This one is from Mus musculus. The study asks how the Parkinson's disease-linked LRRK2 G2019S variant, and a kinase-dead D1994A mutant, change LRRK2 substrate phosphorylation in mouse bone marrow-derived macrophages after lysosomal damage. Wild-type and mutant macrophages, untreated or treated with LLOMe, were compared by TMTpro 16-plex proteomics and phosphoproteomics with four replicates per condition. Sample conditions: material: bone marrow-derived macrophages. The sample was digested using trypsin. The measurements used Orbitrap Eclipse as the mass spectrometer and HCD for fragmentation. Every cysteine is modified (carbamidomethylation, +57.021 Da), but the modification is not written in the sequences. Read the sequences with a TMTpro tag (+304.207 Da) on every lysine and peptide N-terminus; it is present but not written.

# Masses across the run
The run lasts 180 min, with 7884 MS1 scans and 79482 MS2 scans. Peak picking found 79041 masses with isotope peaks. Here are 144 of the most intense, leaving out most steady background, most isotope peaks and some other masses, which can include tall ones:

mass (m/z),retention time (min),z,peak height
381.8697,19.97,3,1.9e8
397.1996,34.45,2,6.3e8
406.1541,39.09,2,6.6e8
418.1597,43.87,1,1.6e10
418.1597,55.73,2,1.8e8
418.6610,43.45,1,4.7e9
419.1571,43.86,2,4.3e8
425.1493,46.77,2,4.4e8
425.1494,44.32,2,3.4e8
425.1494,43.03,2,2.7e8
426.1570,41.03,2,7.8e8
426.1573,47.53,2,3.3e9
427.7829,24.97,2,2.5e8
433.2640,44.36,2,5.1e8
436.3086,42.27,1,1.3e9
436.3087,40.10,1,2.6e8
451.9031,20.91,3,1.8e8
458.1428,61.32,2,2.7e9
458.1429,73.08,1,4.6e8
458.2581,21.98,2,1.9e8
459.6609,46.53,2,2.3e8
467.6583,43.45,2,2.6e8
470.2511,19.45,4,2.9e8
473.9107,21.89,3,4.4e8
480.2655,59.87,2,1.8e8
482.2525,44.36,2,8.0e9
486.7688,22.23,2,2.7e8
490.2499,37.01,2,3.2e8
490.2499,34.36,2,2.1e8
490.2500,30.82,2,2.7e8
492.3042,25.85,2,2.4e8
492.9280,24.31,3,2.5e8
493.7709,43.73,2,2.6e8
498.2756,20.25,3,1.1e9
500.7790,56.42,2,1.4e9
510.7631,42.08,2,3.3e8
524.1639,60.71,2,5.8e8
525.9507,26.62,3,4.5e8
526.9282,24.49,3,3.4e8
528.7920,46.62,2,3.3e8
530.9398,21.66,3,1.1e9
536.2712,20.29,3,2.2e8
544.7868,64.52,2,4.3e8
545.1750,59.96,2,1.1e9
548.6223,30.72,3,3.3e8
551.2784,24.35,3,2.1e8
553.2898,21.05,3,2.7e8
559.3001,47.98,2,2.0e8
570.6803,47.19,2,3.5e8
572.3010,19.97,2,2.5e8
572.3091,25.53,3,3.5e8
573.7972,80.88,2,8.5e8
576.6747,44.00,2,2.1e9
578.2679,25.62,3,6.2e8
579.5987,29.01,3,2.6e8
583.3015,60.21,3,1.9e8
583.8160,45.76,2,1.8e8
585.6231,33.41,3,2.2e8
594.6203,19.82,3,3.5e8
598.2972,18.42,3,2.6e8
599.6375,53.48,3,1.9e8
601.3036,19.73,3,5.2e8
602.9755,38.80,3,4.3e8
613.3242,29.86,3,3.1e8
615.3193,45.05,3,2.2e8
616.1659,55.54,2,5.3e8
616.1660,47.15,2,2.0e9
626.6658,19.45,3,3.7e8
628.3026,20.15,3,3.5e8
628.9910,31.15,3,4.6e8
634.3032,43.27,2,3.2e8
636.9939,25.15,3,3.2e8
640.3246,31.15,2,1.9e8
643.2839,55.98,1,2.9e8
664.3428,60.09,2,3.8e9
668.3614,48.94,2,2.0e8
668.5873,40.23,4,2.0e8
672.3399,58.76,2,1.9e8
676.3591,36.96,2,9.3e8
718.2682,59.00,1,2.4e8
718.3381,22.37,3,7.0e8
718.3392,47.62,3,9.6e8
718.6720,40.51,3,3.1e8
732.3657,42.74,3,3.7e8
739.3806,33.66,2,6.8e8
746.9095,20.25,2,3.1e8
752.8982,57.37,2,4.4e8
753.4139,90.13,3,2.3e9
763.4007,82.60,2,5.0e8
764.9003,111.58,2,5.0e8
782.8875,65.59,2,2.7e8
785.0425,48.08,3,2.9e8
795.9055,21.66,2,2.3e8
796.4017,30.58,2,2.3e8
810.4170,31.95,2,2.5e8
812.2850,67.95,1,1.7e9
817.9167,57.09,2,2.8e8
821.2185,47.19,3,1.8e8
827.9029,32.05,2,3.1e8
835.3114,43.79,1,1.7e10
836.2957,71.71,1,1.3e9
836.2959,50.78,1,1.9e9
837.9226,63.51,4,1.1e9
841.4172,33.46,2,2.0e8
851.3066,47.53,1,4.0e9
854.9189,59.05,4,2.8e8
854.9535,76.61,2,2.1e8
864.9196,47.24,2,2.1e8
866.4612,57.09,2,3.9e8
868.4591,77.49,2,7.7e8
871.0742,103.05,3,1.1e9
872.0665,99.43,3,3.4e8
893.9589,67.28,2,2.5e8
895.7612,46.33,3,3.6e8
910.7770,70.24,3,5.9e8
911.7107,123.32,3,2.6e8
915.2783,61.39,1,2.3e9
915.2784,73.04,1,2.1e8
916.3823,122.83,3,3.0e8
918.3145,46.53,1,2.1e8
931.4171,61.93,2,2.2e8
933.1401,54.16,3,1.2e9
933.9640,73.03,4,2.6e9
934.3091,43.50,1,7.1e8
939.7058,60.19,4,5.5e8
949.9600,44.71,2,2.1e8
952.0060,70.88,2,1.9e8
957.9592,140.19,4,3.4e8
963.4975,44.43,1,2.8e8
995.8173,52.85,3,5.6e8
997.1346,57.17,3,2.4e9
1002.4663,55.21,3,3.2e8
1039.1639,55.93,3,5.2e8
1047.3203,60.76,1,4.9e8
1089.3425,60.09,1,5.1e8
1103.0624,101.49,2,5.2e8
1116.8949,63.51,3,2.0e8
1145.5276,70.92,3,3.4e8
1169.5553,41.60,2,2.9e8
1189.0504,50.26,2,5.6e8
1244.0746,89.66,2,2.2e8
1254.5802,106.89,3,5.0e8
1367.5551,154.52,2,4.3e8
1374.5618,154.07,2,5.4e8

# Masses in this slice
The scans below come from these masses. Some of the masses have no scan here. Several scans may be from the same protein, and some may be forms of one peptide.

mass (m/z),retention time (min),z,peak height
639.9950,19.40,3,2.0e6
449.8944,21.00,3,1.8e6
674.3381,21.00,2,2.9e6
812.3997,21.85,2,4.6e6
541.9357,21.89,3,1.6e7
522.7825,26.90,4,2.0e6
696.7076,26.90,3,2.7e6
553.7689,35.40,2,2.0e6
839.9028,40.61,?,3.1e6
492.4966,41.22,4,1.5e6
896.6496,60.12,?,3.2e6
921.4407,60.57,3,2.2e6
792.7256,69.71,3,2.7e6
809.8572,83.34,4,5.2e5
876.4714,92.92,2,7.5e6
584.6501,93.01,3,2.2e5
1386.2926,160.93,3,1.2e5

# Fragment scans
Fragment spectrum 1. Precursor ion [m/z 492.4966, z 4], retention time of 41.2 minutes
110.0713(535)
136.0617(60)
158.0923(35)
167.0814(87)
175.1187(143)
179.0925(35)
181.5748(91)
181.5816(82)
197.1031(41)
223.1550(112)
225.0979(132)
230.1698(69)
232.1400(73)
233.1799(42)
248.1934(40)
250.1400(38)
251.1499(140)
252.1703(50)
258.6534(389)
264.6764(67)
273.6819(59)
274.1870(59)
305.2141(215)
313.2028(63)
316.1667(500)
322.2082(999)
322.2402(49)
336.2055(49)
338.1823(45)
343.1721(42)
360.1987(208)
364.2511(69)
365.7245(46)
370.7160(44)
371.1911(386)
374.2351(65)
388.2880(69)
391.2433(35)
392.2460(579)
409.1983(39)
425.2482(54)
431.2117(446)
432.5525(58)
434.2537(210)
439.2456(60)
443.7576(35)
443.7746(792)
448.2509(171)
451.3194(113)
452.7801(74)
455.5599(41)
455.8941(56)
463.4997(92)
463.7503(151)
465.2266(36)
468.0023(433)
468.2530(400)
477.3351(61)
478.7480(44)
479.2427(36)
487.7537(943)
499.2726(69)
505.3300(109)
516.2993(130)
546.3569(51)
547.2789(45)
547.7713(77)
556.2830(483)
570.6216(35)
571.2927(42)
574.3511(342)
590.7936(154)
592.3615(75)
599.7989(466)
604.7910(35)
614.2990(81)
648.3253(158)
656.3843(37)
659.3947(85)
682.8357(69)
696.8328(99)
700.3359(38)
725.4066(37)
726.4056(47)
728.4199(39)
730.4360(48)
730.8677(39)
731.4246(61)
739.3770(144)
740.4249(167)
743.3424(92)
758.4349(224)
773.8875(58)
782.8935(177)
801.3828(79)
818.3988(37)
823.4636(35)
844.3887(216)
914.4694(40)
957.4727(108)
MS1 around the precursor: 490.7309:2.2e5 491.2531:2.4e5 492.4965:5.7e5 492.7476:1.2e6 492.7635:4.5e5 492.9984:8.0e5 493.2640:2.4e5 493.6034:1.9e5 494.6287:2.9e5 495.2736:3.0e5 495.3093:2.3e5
Candidate: SLS[Phospho]PSHLTEDRQGR [0.95]; SLSPS[Phospho]HLTEDRQGR [0.05]
The site of the modification is ambiguous.
Assignments (first sequence): {"175.1187": "y1", "232.1400": "y2", "360.1987": "y3", "516.2993": "y4", "258.6534": "y4 2+", "316.1667": "y5 2+", "431.2117": "y7 2+", "487.7537": "y8 2+", "556.2830": "y9 2+", "371.1911": "y9 3+", "599.7989": "y10 2+", "648.3253": "y11 2+", "432.5525": "y11 3+", "392.2460": "b1", "505.3300": "b2", "158.0923": "y1-NH3", "343.1721": "y3-NH3", "499.2726": "y4-NH3", "250.1400": "y4-NH3 2+", "614.2990": "y5-NH3", "743.3424": "y6-NH3", "844.3887": "y7-NH3", "957.4727": "y8-NH3", "478.7480": "y8-H2O 2+", "479.2427": "y8-NH3 2+", "547.2789": "y9-H2O 2+", "547.7713": "y9-NH3 2+", "590.7936": "y10-H2O 2+", "682.8357": "y12-H3PO4 2+", "739.3770": "y13-H3PO4 2+", "574.3511": "b3-H3PO4", "758.4349": "b5-H3PO4", "448.2509": "b6-H3PO4 2+", "364.2511": "a1", "477.3351": "a2", "468.0023": "precursor-H3PO4 4+", "197.1031": "int(SH-CO)", "223.1550": "int(HL-CO)", "225.0979": "int(SH)", "251.1499": "int(HL)", "338.1823": "int(SHL)", "110.0713": "Imm-H", "305.2141": "intact tag", "468.2530": "precursor-H3PO4 4+ isotope"}

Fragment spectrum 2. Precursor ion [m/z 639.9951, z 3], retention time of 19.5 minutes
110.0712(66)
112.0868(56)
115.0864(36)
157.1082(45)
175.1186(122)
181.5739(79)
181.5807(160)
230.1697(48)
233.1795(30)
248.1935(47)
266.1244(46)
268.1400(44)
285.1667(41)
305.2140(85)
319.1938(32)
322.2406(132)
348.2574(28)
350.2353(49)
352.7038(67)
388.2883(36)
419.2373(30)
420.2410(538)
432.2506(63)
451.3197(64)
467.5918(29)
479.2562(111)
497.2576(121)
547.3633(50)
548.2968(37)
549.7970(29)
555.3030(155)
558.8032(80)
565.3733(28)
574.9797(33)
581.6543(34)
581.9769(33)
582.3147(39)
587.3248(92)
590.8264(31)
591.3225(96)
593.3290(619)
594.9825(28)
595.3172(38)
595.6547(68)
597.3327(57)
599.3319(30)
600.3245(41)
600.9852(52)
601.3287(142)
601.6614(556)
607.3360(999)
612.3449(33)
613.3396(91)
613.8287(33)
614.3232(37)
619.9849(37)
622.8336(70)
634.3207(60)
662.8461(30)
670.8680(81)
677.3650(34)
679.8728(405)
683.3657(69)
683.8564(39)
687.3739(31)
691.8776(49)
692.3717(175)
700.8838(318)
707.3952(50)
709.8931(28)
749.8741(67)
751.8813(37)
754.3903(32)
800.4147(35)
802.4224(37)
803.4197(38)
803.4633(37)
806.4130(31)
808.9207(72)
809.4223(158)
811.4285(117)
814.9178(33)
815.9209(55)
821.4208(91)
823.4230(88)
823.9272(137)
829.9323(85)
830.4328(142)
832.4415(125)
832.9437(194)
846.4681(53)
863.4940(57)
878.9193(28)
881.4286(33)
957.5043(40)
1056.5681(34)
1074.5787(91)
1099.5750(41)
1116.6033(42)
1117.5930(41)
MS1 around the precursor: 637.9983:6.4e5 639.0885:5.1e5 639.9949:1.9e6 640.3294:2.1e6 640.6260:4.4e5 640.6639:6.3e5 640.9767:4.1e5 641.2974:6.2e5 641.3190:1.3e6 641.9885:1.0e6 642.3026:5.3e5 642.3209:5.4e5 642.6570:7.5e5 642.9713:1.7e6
Candidate: DQRPSS[Phospho]PIRHQGR [0.85]; DQRPS[Phospho]SPIRHQGR [0.10]
The site of the modification is ambiguous.
Assignments (first sequence): {"175.1186": "y1", "497.2576": "y4", "863.4940": "y7", "432.2506": "y7 2+", "749.8741": "y12 2+", "420.2410": "b1", "548.2968": "b2", "352.7038": "b3 2+", "157.1082": "y1-H2O", "846.4681": "y7-NH3", "1116.6033": "y10-H3PO4", "558.8032": "y10-H3PO4 2+", "700.8838": "y12-H3PO4 2+", "687.3739": "b3-NH3", "957.5043": "b6-H3PO4", "479.2562": "b6-H3PO4 2+", "607.3360": "precursor-H3PO4 3+", "634.3207": "precursor-NH3 3+", "110.0712": "Imm-H", "112.0868": "Imm-R-NH3", "305.2140": "intact tag"}

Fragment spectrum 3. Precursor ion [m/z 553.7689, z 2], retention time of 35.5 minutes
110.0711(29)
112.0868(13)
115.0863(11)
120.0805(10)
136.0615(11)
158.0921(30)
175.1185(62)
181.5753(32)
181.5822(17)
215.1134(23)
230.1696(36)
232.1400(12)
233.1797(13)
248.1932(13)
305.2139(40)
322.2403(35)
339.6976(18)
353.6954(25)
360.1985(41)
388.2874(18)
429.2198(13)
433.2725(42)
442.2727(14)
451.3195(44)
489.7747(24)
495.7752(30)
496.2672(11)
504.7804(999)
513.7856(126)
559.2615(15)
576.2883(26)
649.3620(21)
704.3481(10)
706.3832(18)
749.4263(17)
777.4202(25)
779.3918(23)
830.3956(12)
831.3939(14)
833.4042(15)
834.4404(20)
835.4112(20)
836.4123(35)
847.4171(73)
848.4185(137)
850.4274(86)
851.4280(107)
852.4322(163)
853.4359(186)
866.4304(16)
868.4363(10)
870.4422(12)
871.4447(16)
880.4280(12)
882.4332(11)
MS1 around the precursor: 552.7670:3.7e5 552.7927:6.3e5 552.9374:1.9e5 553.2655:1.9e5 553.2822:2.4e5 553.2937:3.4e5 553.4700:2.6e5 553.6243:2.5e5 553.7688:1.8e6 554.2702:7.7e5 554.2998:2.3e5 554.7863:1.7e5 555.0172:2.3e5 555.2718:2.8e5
Candidate: QFS[Phospho]GAGR [0.99]
Assignments: {"175.1185": "y1", "232.1400": "y2", "360.1985": "y4", "433.2725": "b1", "158.0921": "y1-NH3", "215.1134": "y2-NH3", "429.2198": "y5-H3PO4", "576.2883": "y6-H3PO4", "649.3620": "b3-H3PO4", "706.3832": "b4-H3PO4", "777.4202": "b5-H3PO4", "834.4404": "b6-H3PO4", "504.7804": "precursor-H3PO4 2+", "112.0868": "Imm-R-NH3", "120.0805": "Imm-F", "305.2139": "intact tag"}

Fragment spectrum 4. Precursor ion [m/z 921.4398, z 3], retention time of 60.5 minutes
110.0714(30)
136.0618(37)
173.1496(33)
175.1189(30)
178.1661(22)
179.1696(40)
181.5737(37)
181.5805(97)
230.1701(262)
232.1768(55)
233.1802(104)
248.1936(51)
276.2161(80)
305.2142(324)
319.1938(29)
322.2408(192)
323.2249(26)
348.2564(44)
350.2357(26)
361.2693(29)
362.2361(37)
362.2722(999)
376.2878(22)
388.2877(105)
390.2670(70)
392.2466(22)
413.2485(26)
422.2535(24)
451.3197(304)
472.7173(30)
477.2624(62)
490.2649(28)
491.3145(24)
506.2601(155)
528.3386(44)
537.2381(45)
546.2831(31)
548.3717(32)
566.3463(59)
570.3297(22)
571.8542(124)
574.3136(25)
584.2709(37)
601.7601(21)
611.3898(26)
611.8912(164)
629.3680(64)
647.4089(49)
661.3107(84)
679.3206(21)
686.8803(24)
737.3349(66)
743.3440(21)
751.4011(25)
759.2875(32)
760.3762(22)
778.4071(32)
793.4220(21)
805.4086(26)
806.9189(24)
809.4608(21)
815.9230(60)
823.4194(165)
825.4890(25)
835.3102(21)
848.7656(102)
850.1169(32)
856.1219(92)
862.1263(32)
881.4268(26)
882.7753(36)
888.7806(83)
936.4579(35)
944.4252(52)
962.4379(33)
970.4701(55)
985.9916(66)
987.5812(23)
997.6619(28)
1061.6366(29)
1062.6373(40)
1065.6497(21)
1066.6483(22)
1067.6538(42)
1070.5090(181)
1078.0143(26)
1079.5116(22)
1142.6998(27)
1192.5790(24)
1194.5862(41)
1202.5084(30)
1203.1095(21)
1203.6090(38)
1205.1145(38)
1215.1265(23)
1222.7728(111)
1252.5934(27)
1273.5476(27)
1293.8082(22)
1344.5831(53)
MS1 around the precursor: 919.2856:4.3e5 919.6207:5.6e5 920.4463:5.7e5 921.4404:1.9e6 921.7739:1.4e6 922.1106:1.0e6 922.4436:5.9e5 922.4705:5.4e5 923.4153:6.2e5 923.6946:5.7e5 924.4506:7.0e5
Candidate: GDS[Phospho]DVS[Phospho]DEEAAPQNKK [0.99]
Assignments: {"451.3197": "y1", "997.6619": "y3", "1222.7728": "y5", "611.8912": "y5 2+", "1293.8082": "y6", "647.4089": "y6 2+", "362.2361": "b1", "477.2624": "b2", "759.2875": "b4", "546.2831": "b3-H3PO4", "661.3107": "b4-H3PO4", "760.3762": "b5-H3PO4", "888.7806": "precursor-H3PO4 3+", "305.2142": "intact tag"}

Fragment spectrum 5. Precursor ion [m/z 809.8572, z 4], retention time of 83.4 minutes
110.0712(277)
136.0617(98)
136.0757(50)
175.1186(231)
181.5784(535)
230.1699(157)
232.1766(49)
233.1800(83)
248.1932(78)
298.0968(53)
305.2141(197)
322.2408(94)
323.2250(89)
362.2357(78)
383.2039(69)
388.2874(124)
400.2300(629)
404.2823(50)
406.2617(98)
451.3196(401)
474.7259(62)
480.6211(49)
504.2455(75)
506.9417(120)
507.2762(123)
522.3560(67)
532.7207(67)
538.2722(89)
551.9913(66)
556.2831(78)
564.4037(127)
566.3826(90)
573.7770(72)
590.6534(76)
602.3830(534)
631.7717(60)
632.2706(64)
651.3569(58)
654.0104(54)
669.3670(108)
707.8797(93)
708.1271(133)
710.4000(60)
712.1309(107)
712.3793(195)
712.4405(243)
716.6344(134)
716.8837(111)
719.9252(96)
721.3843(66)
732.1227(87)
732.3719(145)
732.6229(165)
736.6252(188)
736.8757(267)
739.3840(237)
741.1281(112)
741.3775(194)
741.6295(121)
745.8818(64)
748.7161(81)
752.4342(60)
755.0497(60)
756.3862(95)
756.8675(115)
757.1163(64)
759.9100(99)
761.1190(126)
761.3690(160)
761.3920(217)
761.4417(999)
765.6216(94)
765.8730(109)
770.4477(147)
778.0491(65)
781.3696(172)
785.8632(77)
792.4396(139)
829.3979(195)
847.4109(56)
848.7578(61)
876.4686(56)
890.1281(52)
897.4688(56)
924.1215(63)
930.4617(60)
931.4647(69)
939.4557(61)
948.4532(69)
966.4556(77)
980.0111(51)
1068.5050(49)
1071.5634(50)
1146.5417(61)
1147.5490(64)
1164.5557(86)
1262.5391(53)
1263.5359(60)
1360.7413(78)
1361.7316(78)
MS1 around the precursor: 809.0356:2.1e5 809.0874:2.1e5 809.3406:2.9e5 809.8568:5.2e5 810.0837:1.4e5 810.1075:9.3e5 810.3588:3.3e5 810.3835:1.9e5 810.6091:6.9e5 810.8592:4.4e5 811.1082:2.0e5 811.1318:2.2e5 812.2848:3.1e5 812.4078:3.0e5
Candidate: TLT[Phospho]PSLRRS[Phospho]AS[Phospho]PYPTHCLSS[Phospho]PQR [0.20]; TLT[Phospho]PS[Phospho]LRRSAS[Phospho]PYPTHCLSS[Phospho]PQR [0.20]; TLT[Phospho]PSLRRSAS[Phospho]PY[Phospho]PTHCLSS[Phospho]PQR [0.15]; TLT[Phospho]PS[Phospho]LRRS[Phospho]ASPYPTHCLSS[Phospho]PQR [0.05]; other [0.40]
The site of the modification is ambiguous.
Assignments (first sequence): {"175.1186": "y1", "400.2300": "y3", "532.7207": "y8 2+", "1262.5391": "y10", "631.7717": "y10 2+", "406.2617": "b1", "383.2039": "y3-NH3", "556.2831": "y5-H3PO4", "669.3670": "y6-H3PO4", "829.3979": "y7-H3PO4", "966.4556": "y8-H3PO4", "1164.5557": "y10-H3PO4", "602.3830": "b3-H3PO4", "765.8730": "b10-NH3 2+", "110.0712": "Imm-H", "136.0757": "Imm-Y", "305.2141": "intact tag", "632.2706": "y10 2+ isotope", "1263.5359": "y10 isotope"}

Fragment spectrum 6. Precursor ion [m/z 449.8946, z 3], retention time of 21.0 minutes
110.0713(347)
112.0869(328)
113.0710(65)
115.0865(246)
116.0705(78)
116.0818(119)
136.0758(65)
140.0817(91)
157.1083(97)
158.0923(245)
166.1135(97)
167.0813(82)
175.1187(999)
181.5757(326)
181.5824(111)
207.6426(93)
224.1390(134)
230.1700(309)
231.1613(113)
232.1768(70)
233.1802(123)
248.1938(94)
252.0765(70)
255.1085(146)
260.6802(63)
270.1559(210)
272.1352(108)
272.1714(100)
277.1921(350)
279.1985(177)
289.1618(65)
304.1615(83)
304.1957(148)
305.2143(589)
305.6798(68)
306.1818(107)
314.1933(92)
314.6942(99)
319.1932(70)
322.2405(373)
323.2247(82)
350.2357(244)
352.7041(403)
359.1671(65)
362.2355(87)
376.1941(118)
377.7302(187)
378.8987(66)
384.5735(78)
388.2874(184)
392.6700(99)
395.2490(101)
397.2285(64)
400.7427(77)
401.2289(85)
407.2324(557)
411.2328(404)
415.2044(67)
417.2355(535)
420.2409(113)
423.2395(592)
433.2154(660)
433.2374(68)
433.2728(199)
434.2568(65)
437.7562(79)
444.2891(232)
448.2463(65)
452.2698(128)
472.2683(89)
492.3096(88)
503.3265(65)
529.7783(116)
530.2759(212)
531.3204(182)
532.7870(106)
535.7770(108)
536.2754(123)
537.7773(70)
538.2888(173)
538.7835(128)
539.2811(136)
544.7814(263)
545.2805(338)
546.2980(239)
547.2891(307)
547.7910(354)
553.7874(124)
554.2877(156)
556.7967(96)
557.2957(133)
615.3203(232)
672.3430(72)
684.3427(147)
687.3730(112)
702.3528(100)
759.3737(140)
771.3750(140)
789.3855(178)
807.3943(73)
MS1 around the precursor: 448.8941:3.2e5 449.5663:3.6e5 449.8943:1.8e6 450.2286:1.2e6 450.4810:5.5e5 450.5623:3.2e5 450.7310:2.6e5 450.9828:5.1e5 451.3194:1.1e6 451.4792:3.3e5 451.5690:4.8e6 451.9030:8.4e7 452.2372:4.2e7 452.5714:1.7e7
Candidate: RSSS[Phospho]LGSNR [0.95]
Assignments: {"175.1187": "y1", "289.1618": "y2", "376.1941": "y3", "433.2154": "y4", "546.2980": "y5", "231.1613": "b1 2+", "157.1083": "y1-H2O", "158.0923": "y1-NH3", "272.1352": "y2-NH3", "359.1671": "y3-NH3", "415.2044": "y4-H2O", "615.3203": "y6-H3PO4", "702.3528": "y7-H3PO4", "789.3855": "y8-H3PO4", "531.3204": "b2-NH3", "352.7041": "b4-H3PO4 2+", "437.7562": "b6-H3PO4 2+", "538.2888": "b8-H3PO4 2+", "417.2355": "precursor-H3PO4 3+", "112.0869": "Imm-R-NH3", "305.2143": "intact tag"}

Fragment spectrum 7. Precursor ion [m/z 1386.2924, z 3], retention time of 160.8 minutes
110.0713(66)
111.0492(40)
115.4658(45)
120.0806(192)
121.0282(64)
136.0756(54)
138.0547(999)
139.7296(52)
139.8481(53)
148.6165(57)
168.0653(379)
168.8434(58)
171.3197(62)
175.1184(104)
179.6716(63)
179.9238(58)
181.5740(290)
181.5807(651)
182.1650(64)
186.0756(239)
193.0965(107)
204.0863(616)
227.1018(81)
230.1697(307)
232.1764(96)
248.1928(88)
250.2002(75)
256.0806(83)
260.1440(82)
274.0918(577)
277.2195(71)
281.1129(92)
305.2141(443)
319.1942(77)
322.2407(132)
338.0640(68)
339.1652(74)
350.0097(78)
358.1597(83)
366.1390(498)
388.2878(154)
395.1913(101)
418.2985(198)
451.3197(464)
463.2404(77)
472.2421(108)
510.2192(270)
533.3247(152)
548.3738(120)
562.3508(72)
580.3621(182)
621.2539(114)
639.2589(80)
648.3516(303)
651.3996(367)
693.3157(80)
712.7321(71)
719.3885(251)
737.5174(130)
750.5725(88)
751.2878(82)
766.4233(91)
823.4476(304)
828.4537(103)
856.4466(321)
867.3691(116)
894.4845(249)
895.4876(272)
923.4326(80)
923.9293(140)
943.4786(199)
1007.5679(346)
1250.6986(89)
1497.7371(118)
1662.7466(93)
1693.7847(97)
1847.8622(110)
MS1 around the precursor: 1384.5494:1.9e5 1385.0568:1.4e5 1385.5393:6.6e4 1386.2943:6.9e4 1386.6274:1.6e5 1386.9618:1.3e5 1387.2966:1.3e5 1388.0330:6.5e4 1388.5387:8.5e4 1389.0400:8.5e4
Candidate: LDDAHSLGS[Phospho]GAGEGYEPIS[Phospho]DDELDEILAGDAEK [0.70]; LDDAHSLGSGAGEGY[Phospho]EPIS[Phospho]DDELDEILAGDAEK [0.10]; LDDAHSLGS[Phospho]GAGEGY[Phospho]EPISDDELDEILAGDAEK [0.05]; other [0.15]
The site of the modification is ambiguous.
Assignments (first sequence): {"451.3197": "y1", "580.3621": "y2", "651.3996": "y3", "766.4233": "y4", "823.4476": "y5", "894.4845": "y6", "1007.5679": "y7", "418.2985": "b1", "533.3247": "b2", "648.3516": "b3", "719.3885": "b4", "856.4466": "b5", "943.4786": "b6", "472.2421": "b6 2+", "562.3508": "y2-H2O", "463.2404": "b6-H2O 2+", "923.4326": "b16-H3PO4 2+", "828.4537": "a5", "358.1597": "int(DEL)", "110.0713": "Imm-H", "136.0756": "Imm-Y", "305.2141": "intact tag", "895.4876": "y6 isotope", "923.9293": "b16-H3PO4 2+ isotope"}

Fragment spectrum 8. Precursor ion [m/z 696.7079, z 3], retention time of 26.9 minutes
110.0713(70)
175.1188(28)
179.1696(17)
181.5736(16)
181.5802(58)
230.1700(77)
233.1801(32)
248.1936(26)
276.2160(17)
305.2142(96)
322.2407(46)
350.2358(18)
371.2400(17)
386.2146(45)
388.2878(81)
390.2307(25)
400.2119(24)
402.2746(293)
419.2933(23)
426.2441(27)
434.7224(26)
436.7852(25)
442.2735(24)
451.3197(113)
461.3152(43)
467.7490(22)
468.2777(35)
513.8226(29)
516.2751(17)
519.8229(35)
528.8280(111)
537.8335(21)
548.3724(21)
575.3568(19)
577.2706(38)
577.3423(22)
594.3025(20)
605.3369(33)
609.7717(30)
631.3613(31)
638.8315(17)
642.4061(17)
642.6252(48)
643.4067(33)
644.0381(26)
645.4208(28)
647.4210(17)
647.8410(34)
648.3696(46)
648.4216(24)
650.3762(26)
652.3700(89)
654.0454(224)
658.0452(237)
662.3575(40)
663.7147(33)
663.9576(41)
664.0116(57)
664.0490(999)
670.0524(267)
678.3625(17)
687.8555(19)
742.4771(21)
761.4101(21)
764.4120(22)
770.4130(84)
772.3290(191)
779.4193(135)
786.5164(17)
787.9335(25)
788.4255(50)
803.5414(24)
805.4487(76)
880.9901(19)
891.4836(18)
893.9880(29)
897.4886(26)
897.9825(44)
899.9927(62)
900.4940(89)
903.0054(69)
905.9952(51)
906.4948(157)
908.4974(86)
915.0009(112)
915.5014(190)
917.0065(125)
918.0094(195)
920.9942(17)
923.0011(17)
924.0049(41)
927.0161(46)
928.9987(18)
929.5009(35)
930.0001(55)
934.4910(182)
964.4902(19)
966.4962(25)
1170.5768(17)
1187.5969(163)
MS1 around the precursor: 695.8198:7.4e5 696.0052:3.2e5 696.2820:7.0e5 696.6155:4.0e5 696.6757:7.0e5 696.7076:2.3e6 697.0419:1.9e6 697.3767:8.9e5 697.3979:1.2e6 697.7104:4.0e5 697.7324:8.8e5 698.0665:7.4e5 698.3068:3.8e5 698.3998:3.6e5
Candidate: RNTEEPSS[Phospho]PVRK [0.98]
Assignments: {"451.3197": "y1", "803.5414": "y4", "402.2746": "y4 2+", "461.3152": "b1", "575.3568": "b2", "805.4487": "b4", "934.4910": "b5", "467.7490": "b5 2+", "516.2751": "b6 2+", "786.5164": "y4-NH3", "436.7852": "y5-H3PO4 2+", "528.8280": "y7-H3PO4 2+", "788.4255": "b4-NH3", "1187.5969": "b8-H3PO4", "594.3025": "b8-H3PO4 2+", "770.4130": "b11-H3PO4 2+", "906.4948": "a5", "664.0490": "precursor-H3PO4 3+", "305.2142": "intact tag"}

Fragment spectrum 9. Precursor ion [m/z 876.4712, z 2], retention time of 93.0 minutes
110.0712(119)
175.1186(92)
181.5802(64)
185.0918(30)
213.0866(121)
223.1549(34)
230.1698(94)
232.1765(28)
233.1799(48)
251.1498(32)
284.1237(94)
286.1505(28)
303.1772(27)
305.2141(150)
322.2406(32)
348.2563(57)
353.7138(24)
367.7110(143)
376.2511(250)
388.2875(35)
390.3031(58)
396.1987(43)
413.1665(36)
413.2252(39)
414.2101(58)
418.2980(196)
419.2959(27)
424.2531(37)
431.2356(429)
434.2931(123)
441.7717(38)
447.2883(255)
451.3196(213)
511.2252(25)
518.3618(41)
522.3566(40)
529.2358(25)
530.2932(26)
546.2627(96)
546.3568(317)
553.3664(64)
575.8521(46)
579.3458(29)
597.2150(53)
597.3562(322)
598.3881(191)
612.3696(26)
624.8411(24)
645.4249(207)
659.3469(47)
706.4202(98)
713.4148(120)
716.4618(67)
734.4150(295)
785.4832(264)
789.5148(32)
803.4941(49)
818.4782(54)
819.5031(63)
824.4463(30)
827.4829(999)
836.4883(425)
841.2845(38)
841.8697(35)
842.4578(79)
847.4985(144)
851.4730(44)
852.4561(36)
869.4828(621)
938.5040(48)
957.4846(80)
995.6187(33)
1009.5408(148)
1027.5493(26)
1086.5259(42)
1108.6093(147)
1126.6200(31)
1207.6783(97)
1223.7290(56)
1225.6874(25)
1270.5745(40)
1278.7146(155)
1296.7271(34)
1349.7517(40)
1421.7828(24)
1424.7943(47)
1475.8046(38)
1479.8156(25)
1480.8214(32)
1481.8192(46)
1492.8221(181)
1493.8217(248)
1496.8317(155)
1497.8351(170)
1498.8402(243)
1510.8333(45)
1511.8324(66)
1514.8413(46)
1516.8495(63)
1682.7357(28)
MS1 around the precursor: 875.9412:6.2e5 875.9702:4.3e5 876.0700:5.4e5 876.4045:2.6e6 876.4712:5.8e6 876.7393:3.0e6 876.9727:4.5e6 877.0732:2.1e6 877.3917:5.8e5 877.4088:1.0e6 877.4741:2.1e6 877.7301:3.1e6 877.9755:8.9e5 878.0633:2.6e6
Candidate: AAVVAS[Phospho]PLLDQQR [0.99]
Assignments: {"175.1186": "y1", "303.1772": "y2", "431.2356": "y3", "546.2627": "y4", "659.3469": "y5", "869.4828": "y7", "376.2511": "b1", "447.2883": "b2", "546.3568": "b3", "645.4249": "b4", "716.4618": "b5", "286.1505": "y2-NH3", "413.2252": "y3-H2O", "414.2101": "y3-NH3", "529.2358": "y4-NH3", "851.4730": "y7-H2O", "852.4561": "y7-NH3", "938.5040": "y8-H3PO4", "1009.5408": "y9-H3PO4", "1108.6093": "y10-H3PO4", "1207.6783": "y11-H3PO4", "1278.7146": "y12-H3PO4", "785.4832": "b6-H3PO4", "995.6187": "b8-H3PO4", "1223.7290": "b10-H3PO4", "348.2563": "a1", "419.2959": "a2", "518.3618": "a3", "827.4829": "precursor-H3PO4 2+", "305.2141": "intact tag"}

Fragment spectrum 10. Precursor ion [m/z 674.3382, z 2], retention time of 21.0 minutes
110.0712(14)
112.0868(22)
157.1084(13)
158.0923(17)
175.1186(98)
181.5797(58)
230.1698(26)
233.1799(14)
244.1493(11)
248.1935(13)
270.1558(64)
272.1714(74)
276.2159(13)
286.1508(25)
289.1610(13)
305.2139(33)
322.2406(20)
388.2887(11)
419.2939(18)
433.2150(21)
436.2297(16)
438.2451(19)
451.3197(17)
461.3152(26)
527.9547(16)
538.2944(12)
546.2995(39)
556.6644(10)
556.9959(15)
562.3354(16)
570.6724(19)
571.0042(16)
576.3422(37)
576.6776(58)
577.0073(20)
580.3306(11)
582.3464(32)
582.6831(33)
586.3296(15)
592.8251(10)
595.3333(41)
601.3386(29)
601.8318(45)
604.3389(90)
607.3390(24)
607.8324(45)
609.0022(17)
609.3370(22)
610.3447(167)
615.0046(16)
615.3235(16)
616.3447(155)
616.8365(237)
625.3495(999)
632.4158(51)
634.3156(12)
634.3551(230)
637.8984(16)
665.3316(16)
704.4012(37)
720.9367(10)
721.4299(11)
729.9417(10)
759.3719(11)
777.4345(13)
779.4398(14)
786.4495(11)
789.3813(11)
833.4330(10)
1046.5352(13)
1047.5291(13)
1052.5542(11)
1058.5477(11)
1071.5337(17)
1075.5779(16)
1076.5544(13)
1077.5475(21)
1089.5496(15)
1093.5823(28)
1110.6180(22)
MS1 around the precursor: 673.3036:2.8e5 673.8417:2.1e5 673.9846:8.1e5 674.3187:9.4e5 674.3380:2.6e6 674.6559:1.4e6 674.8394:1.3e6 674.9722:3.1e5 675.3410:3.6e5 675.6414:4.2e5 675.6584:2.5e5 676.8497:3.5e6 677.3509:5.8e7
Same neutral mass as scan 6, at another charge and at about the same time. Recurring here: that scan's y1, y2, y4 and y5.
Candidate: RSSS[Phospho]LGSNR [0.75]; RS[Phospho]SSLGSNR [0.15]; RSS[Phospho]SLGSNR [0.10]
The site of the modification is ambiguous.
Assignments (first sequence): {"175.1186": "y1", "289.1610": "y2", "433.2150": "y4", "546.2995": "y5", "461.3152": "b1", "157.1084": "y1-H2O", "158.0923": "y1-NH3", "615.3235": "y6-H3PO4", "789.3813": "y8-H3PO4", "704.4012": "b4-H3PO4", "1075.5779": "b8-H3PO4", "538.2944": "b8-H3PO4 2+", "625.3495": "precursor-H3PO4 2+", "665.3316": "precursor-H2O 2+", "112.0868": "Imm-R-NH3", "305.2139": "intact tag"}

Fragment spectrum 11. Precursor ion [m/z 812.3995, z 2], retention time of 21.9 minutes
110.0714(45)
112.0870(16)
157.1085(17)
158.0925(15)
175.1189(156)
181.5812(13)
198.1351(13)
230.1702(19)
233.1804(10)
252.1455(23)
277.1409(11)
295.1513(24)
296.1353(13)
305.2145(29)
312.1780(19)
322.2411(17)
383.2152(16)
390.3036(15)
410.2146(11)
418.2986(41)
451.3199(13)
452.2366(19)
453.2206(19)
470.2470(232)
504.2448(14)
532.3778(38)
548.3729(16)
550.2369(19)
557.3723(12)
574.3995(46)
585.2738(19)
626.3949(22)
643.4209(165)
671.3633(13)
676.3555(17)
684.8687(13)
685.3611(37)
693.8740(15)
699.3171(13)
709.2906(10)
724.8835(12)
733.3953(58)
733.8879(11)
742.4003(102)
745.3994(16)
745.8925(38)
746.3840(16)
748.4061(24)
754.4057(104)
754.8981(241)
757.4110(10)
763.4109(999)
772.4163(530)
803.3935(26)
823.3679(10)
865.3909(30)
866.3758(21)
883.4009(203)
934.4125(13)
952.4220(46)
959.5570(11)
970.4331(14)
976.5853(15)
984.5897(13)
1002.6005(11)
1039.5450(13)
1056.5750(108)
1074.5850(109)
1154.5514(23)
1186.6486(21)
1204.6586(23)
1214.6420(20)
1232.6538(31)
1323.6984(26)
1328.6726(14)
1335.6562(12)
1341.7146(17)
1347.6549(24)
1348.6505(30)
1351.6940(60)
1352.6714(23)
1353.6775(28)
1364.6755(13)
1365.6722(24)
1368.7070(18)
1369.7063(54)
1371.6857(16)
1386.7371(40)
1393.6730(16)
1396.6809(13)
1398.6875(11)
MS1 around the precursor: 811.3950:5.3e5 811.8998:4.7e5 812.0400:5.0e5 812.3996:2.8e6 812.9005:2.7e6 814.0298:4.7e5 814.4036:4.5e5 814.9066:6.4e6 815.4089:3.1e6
Candidate: LRS[Phospho]PSNDSAHR [0.99]
Assignments: {"175.1189": "y1", "312.1780": "y2", "383.2152": "y3", "470.2470": "y4", "585.2738": "y5", "699.3171": "y6", "883.4009": "y8", "418.2986": "b1", "574.3995": "b2", "1154.5514": "b7", "157.1085": "y1-H2O", "158.0925": "y1-NH3", "295.1513": "y2-NH3", "452.2366": "y4-H2O", "453.2206": "y4-NH3", "865.3909": "y8-H2O", "866.3758": "y8-NH3", "952.4220": "y9-H3PO4", "557.3723": "b2-NH3", "643.4209": "b3-H3PO4", "1056.5750": "b7-H3PO4", "1214.6420": "b9-H3PO4", "1351.6940": "b10-H3PO4", "676.3555": "b10-H3PO4 2+", "390.3036": "a1", "763.4109": "precursor-H3PO4 2+", "803.3935": "precursor-H2O 2+", "296.1353": "int(SAH)", "110.0714": "Imm-H", "112.0870": "Imm-R-NH3", "305.2145": "intact tag"}

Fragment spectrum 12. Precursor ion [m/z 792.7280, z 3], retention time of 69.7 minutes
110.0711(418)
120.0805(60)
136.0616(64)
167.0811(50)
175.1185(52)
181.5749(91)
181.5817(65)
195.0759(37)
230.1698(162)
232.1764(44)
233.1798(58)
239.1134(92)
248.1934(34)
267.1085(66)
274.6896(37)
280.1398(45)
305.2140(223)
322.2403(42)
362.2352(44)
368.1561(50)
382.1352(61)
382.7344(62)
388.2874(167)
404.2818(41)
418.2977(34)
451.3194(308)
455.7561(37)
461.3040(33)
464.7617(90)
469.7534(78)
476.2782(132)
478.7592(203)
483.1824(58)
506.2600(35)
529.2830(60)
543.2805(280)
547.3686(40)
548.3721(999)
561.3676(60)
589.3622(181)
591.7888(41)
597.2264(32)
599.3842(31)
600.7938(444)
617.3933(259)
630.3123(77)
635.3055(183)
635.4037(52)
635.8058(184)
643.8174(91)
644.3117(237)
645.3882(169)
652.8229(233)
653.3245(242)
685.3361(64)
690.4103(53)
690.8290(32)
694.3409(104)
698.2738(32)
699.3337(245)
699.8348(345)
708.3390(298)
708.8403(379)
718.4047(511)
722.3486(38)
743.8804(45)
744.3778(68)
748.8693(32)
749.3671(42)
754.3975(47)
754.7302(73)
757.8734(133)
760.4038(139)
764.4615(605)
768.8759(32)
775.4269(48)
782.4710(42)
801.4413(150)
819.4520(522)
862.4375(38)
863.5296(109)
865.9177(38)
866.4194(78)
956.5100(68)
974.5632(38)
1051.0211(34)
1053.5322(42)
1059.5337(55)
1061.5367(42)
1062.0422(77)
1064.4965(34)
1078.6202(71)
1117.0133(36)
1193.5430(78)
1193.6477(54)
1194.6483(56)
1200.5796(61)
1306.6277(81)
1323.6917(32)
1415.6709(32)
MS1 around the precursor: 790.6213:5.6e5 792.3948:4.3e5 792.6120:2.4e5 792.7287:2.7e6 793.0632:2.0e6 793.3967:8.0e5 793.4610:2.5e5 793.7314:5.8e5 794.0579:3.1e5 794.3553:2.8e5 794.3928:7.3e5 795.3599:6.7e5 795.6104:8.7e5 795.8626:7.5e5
Candidate: GNLETHEDSQVFS[Phospho]PK [0.99]
Assignments: {"451.3194": "y1", "548.3721": "y2", "274.6896": "y2 2+", "862.4375": "y4", "362.2352": "b1", "476.2782": "b2", "589.3622": "b3", "718.4047": "b4", "819.4520": "b5", "956.5100": "b6", "478.7592": "b6 2+", "543.2805": "b7 2+", "1200.5796": "b8", "600.7938": "b8 2+", "644.3117": "b9 2+", "1415.6709": "b10", "708.3390": "b10 2+", "757.8734": "b11 2+", "617.3933": "y3-H3PO4", "764.4615": "y4-H3PO4", "382.7344": "y4-H3PO4 2+", "863.5296": "y5-H3PO4", "1078.6202": "y7-H3PO4", "1193.6477": "y8-H3PO4", "801.4413": "b5-H2O", "469.7534": "b6-H2O 2+", "591.7888": "b8-H2O 2+", "635.3055": "b9-H2O 2+", "699.3337": "b10-H2O 2+", "748.8693": "b11-H2O 2+", "749.3671": "b11-NH3 2+", "865.9177": "b13-H3PO4 2+", "561.3676": "a3", "690.4103": "a4", "239.1134": "int(TH)", "267.1085": "int(HE)", "368.1561": "int(ETH)", "382.1352": "int(HED)", "483.1824": "int(THED)", "110.0711": "Imm-H", "120.0805": "Imm-F", "305.2140": "intact tag", "635.8058": "b9-H2O 2+ isotope", "699.8348": "b10-H2O 2+ isotope", "708.8403": "b10 2+ isotope", "866.4194": "b13-H3PO4 2+ isotope", "1194.6483": "y8-H3PO4 isotope"}

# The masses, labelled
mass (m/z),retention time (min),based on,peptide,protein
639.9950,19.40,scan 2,DQRPSS[Phospho]PIRHQGR (site uncertain),Zc3h13
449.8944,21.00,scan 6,RSSS[Phospho]LGSNR,Zc3h13
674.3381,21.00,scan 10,RSSS[Phospho]LGSNR (site uncertain),Zc3h13
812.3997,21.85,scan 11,LRS[Phospho]PSNDSAHR,Zc3h13
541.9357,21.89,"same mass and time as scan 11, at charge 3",LRS[Phospho]PSNDSAHR,Zc3h13
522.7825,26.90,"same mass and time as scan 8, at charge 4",RNTEEPSS[Phospho]PVRK,Zc3h13
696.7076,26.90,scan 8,RNTEEPSS[Phospho]PVRK,Zc3h13
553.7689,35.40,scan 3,QFS[Phospho]GAGR,Nop9
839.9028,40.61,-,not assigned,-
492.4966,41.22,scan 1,SLS[Phospho]PSHLTEDRQGR (site uncertain),Zc3h13
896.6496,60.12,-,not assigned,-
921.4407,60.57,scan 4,GDS[Phospho]DVS[Phospho]DEEAAPQNKK,Zc3h13
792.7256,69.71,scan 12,GNLETHEDSQVFS[Phospho]PK,Zc3h13
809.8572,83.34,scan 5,TLT[Phospho]PSLRRS[Phospho]AS[Phospho]PYPTHCLSS[Phospho]PQR (only a guess),"Zc3h13, if the peptide is right"
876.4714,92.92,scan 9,AAVVAS[Phospho]PLLDQQR,Zc3h13
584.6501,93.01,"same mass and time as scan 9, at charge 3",AAVVAS[Phospho]PLLDQQR,Zc3h13
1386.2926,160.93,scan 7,LDDAHSLGS[Phospho]GAGEGYEPIS[Phospho]DDELDEILAGDAEK (site uncertain),Zc3h13

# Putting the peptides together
- Scans 1, 2, 4, 6, 7, 8, 9, 10, 11 and 12: 9 peptides of Zinc finger CCCH domain-containing protein 13 (Zc3h13, E9Q784). These scans cover residues 103-114, 237-249, 699-711, 951-964, 1057-1071, 1088-1103, 1253-1261, 1271-1281 and 1508-1540 of its 1729 residues. Scan 5 may belong here too.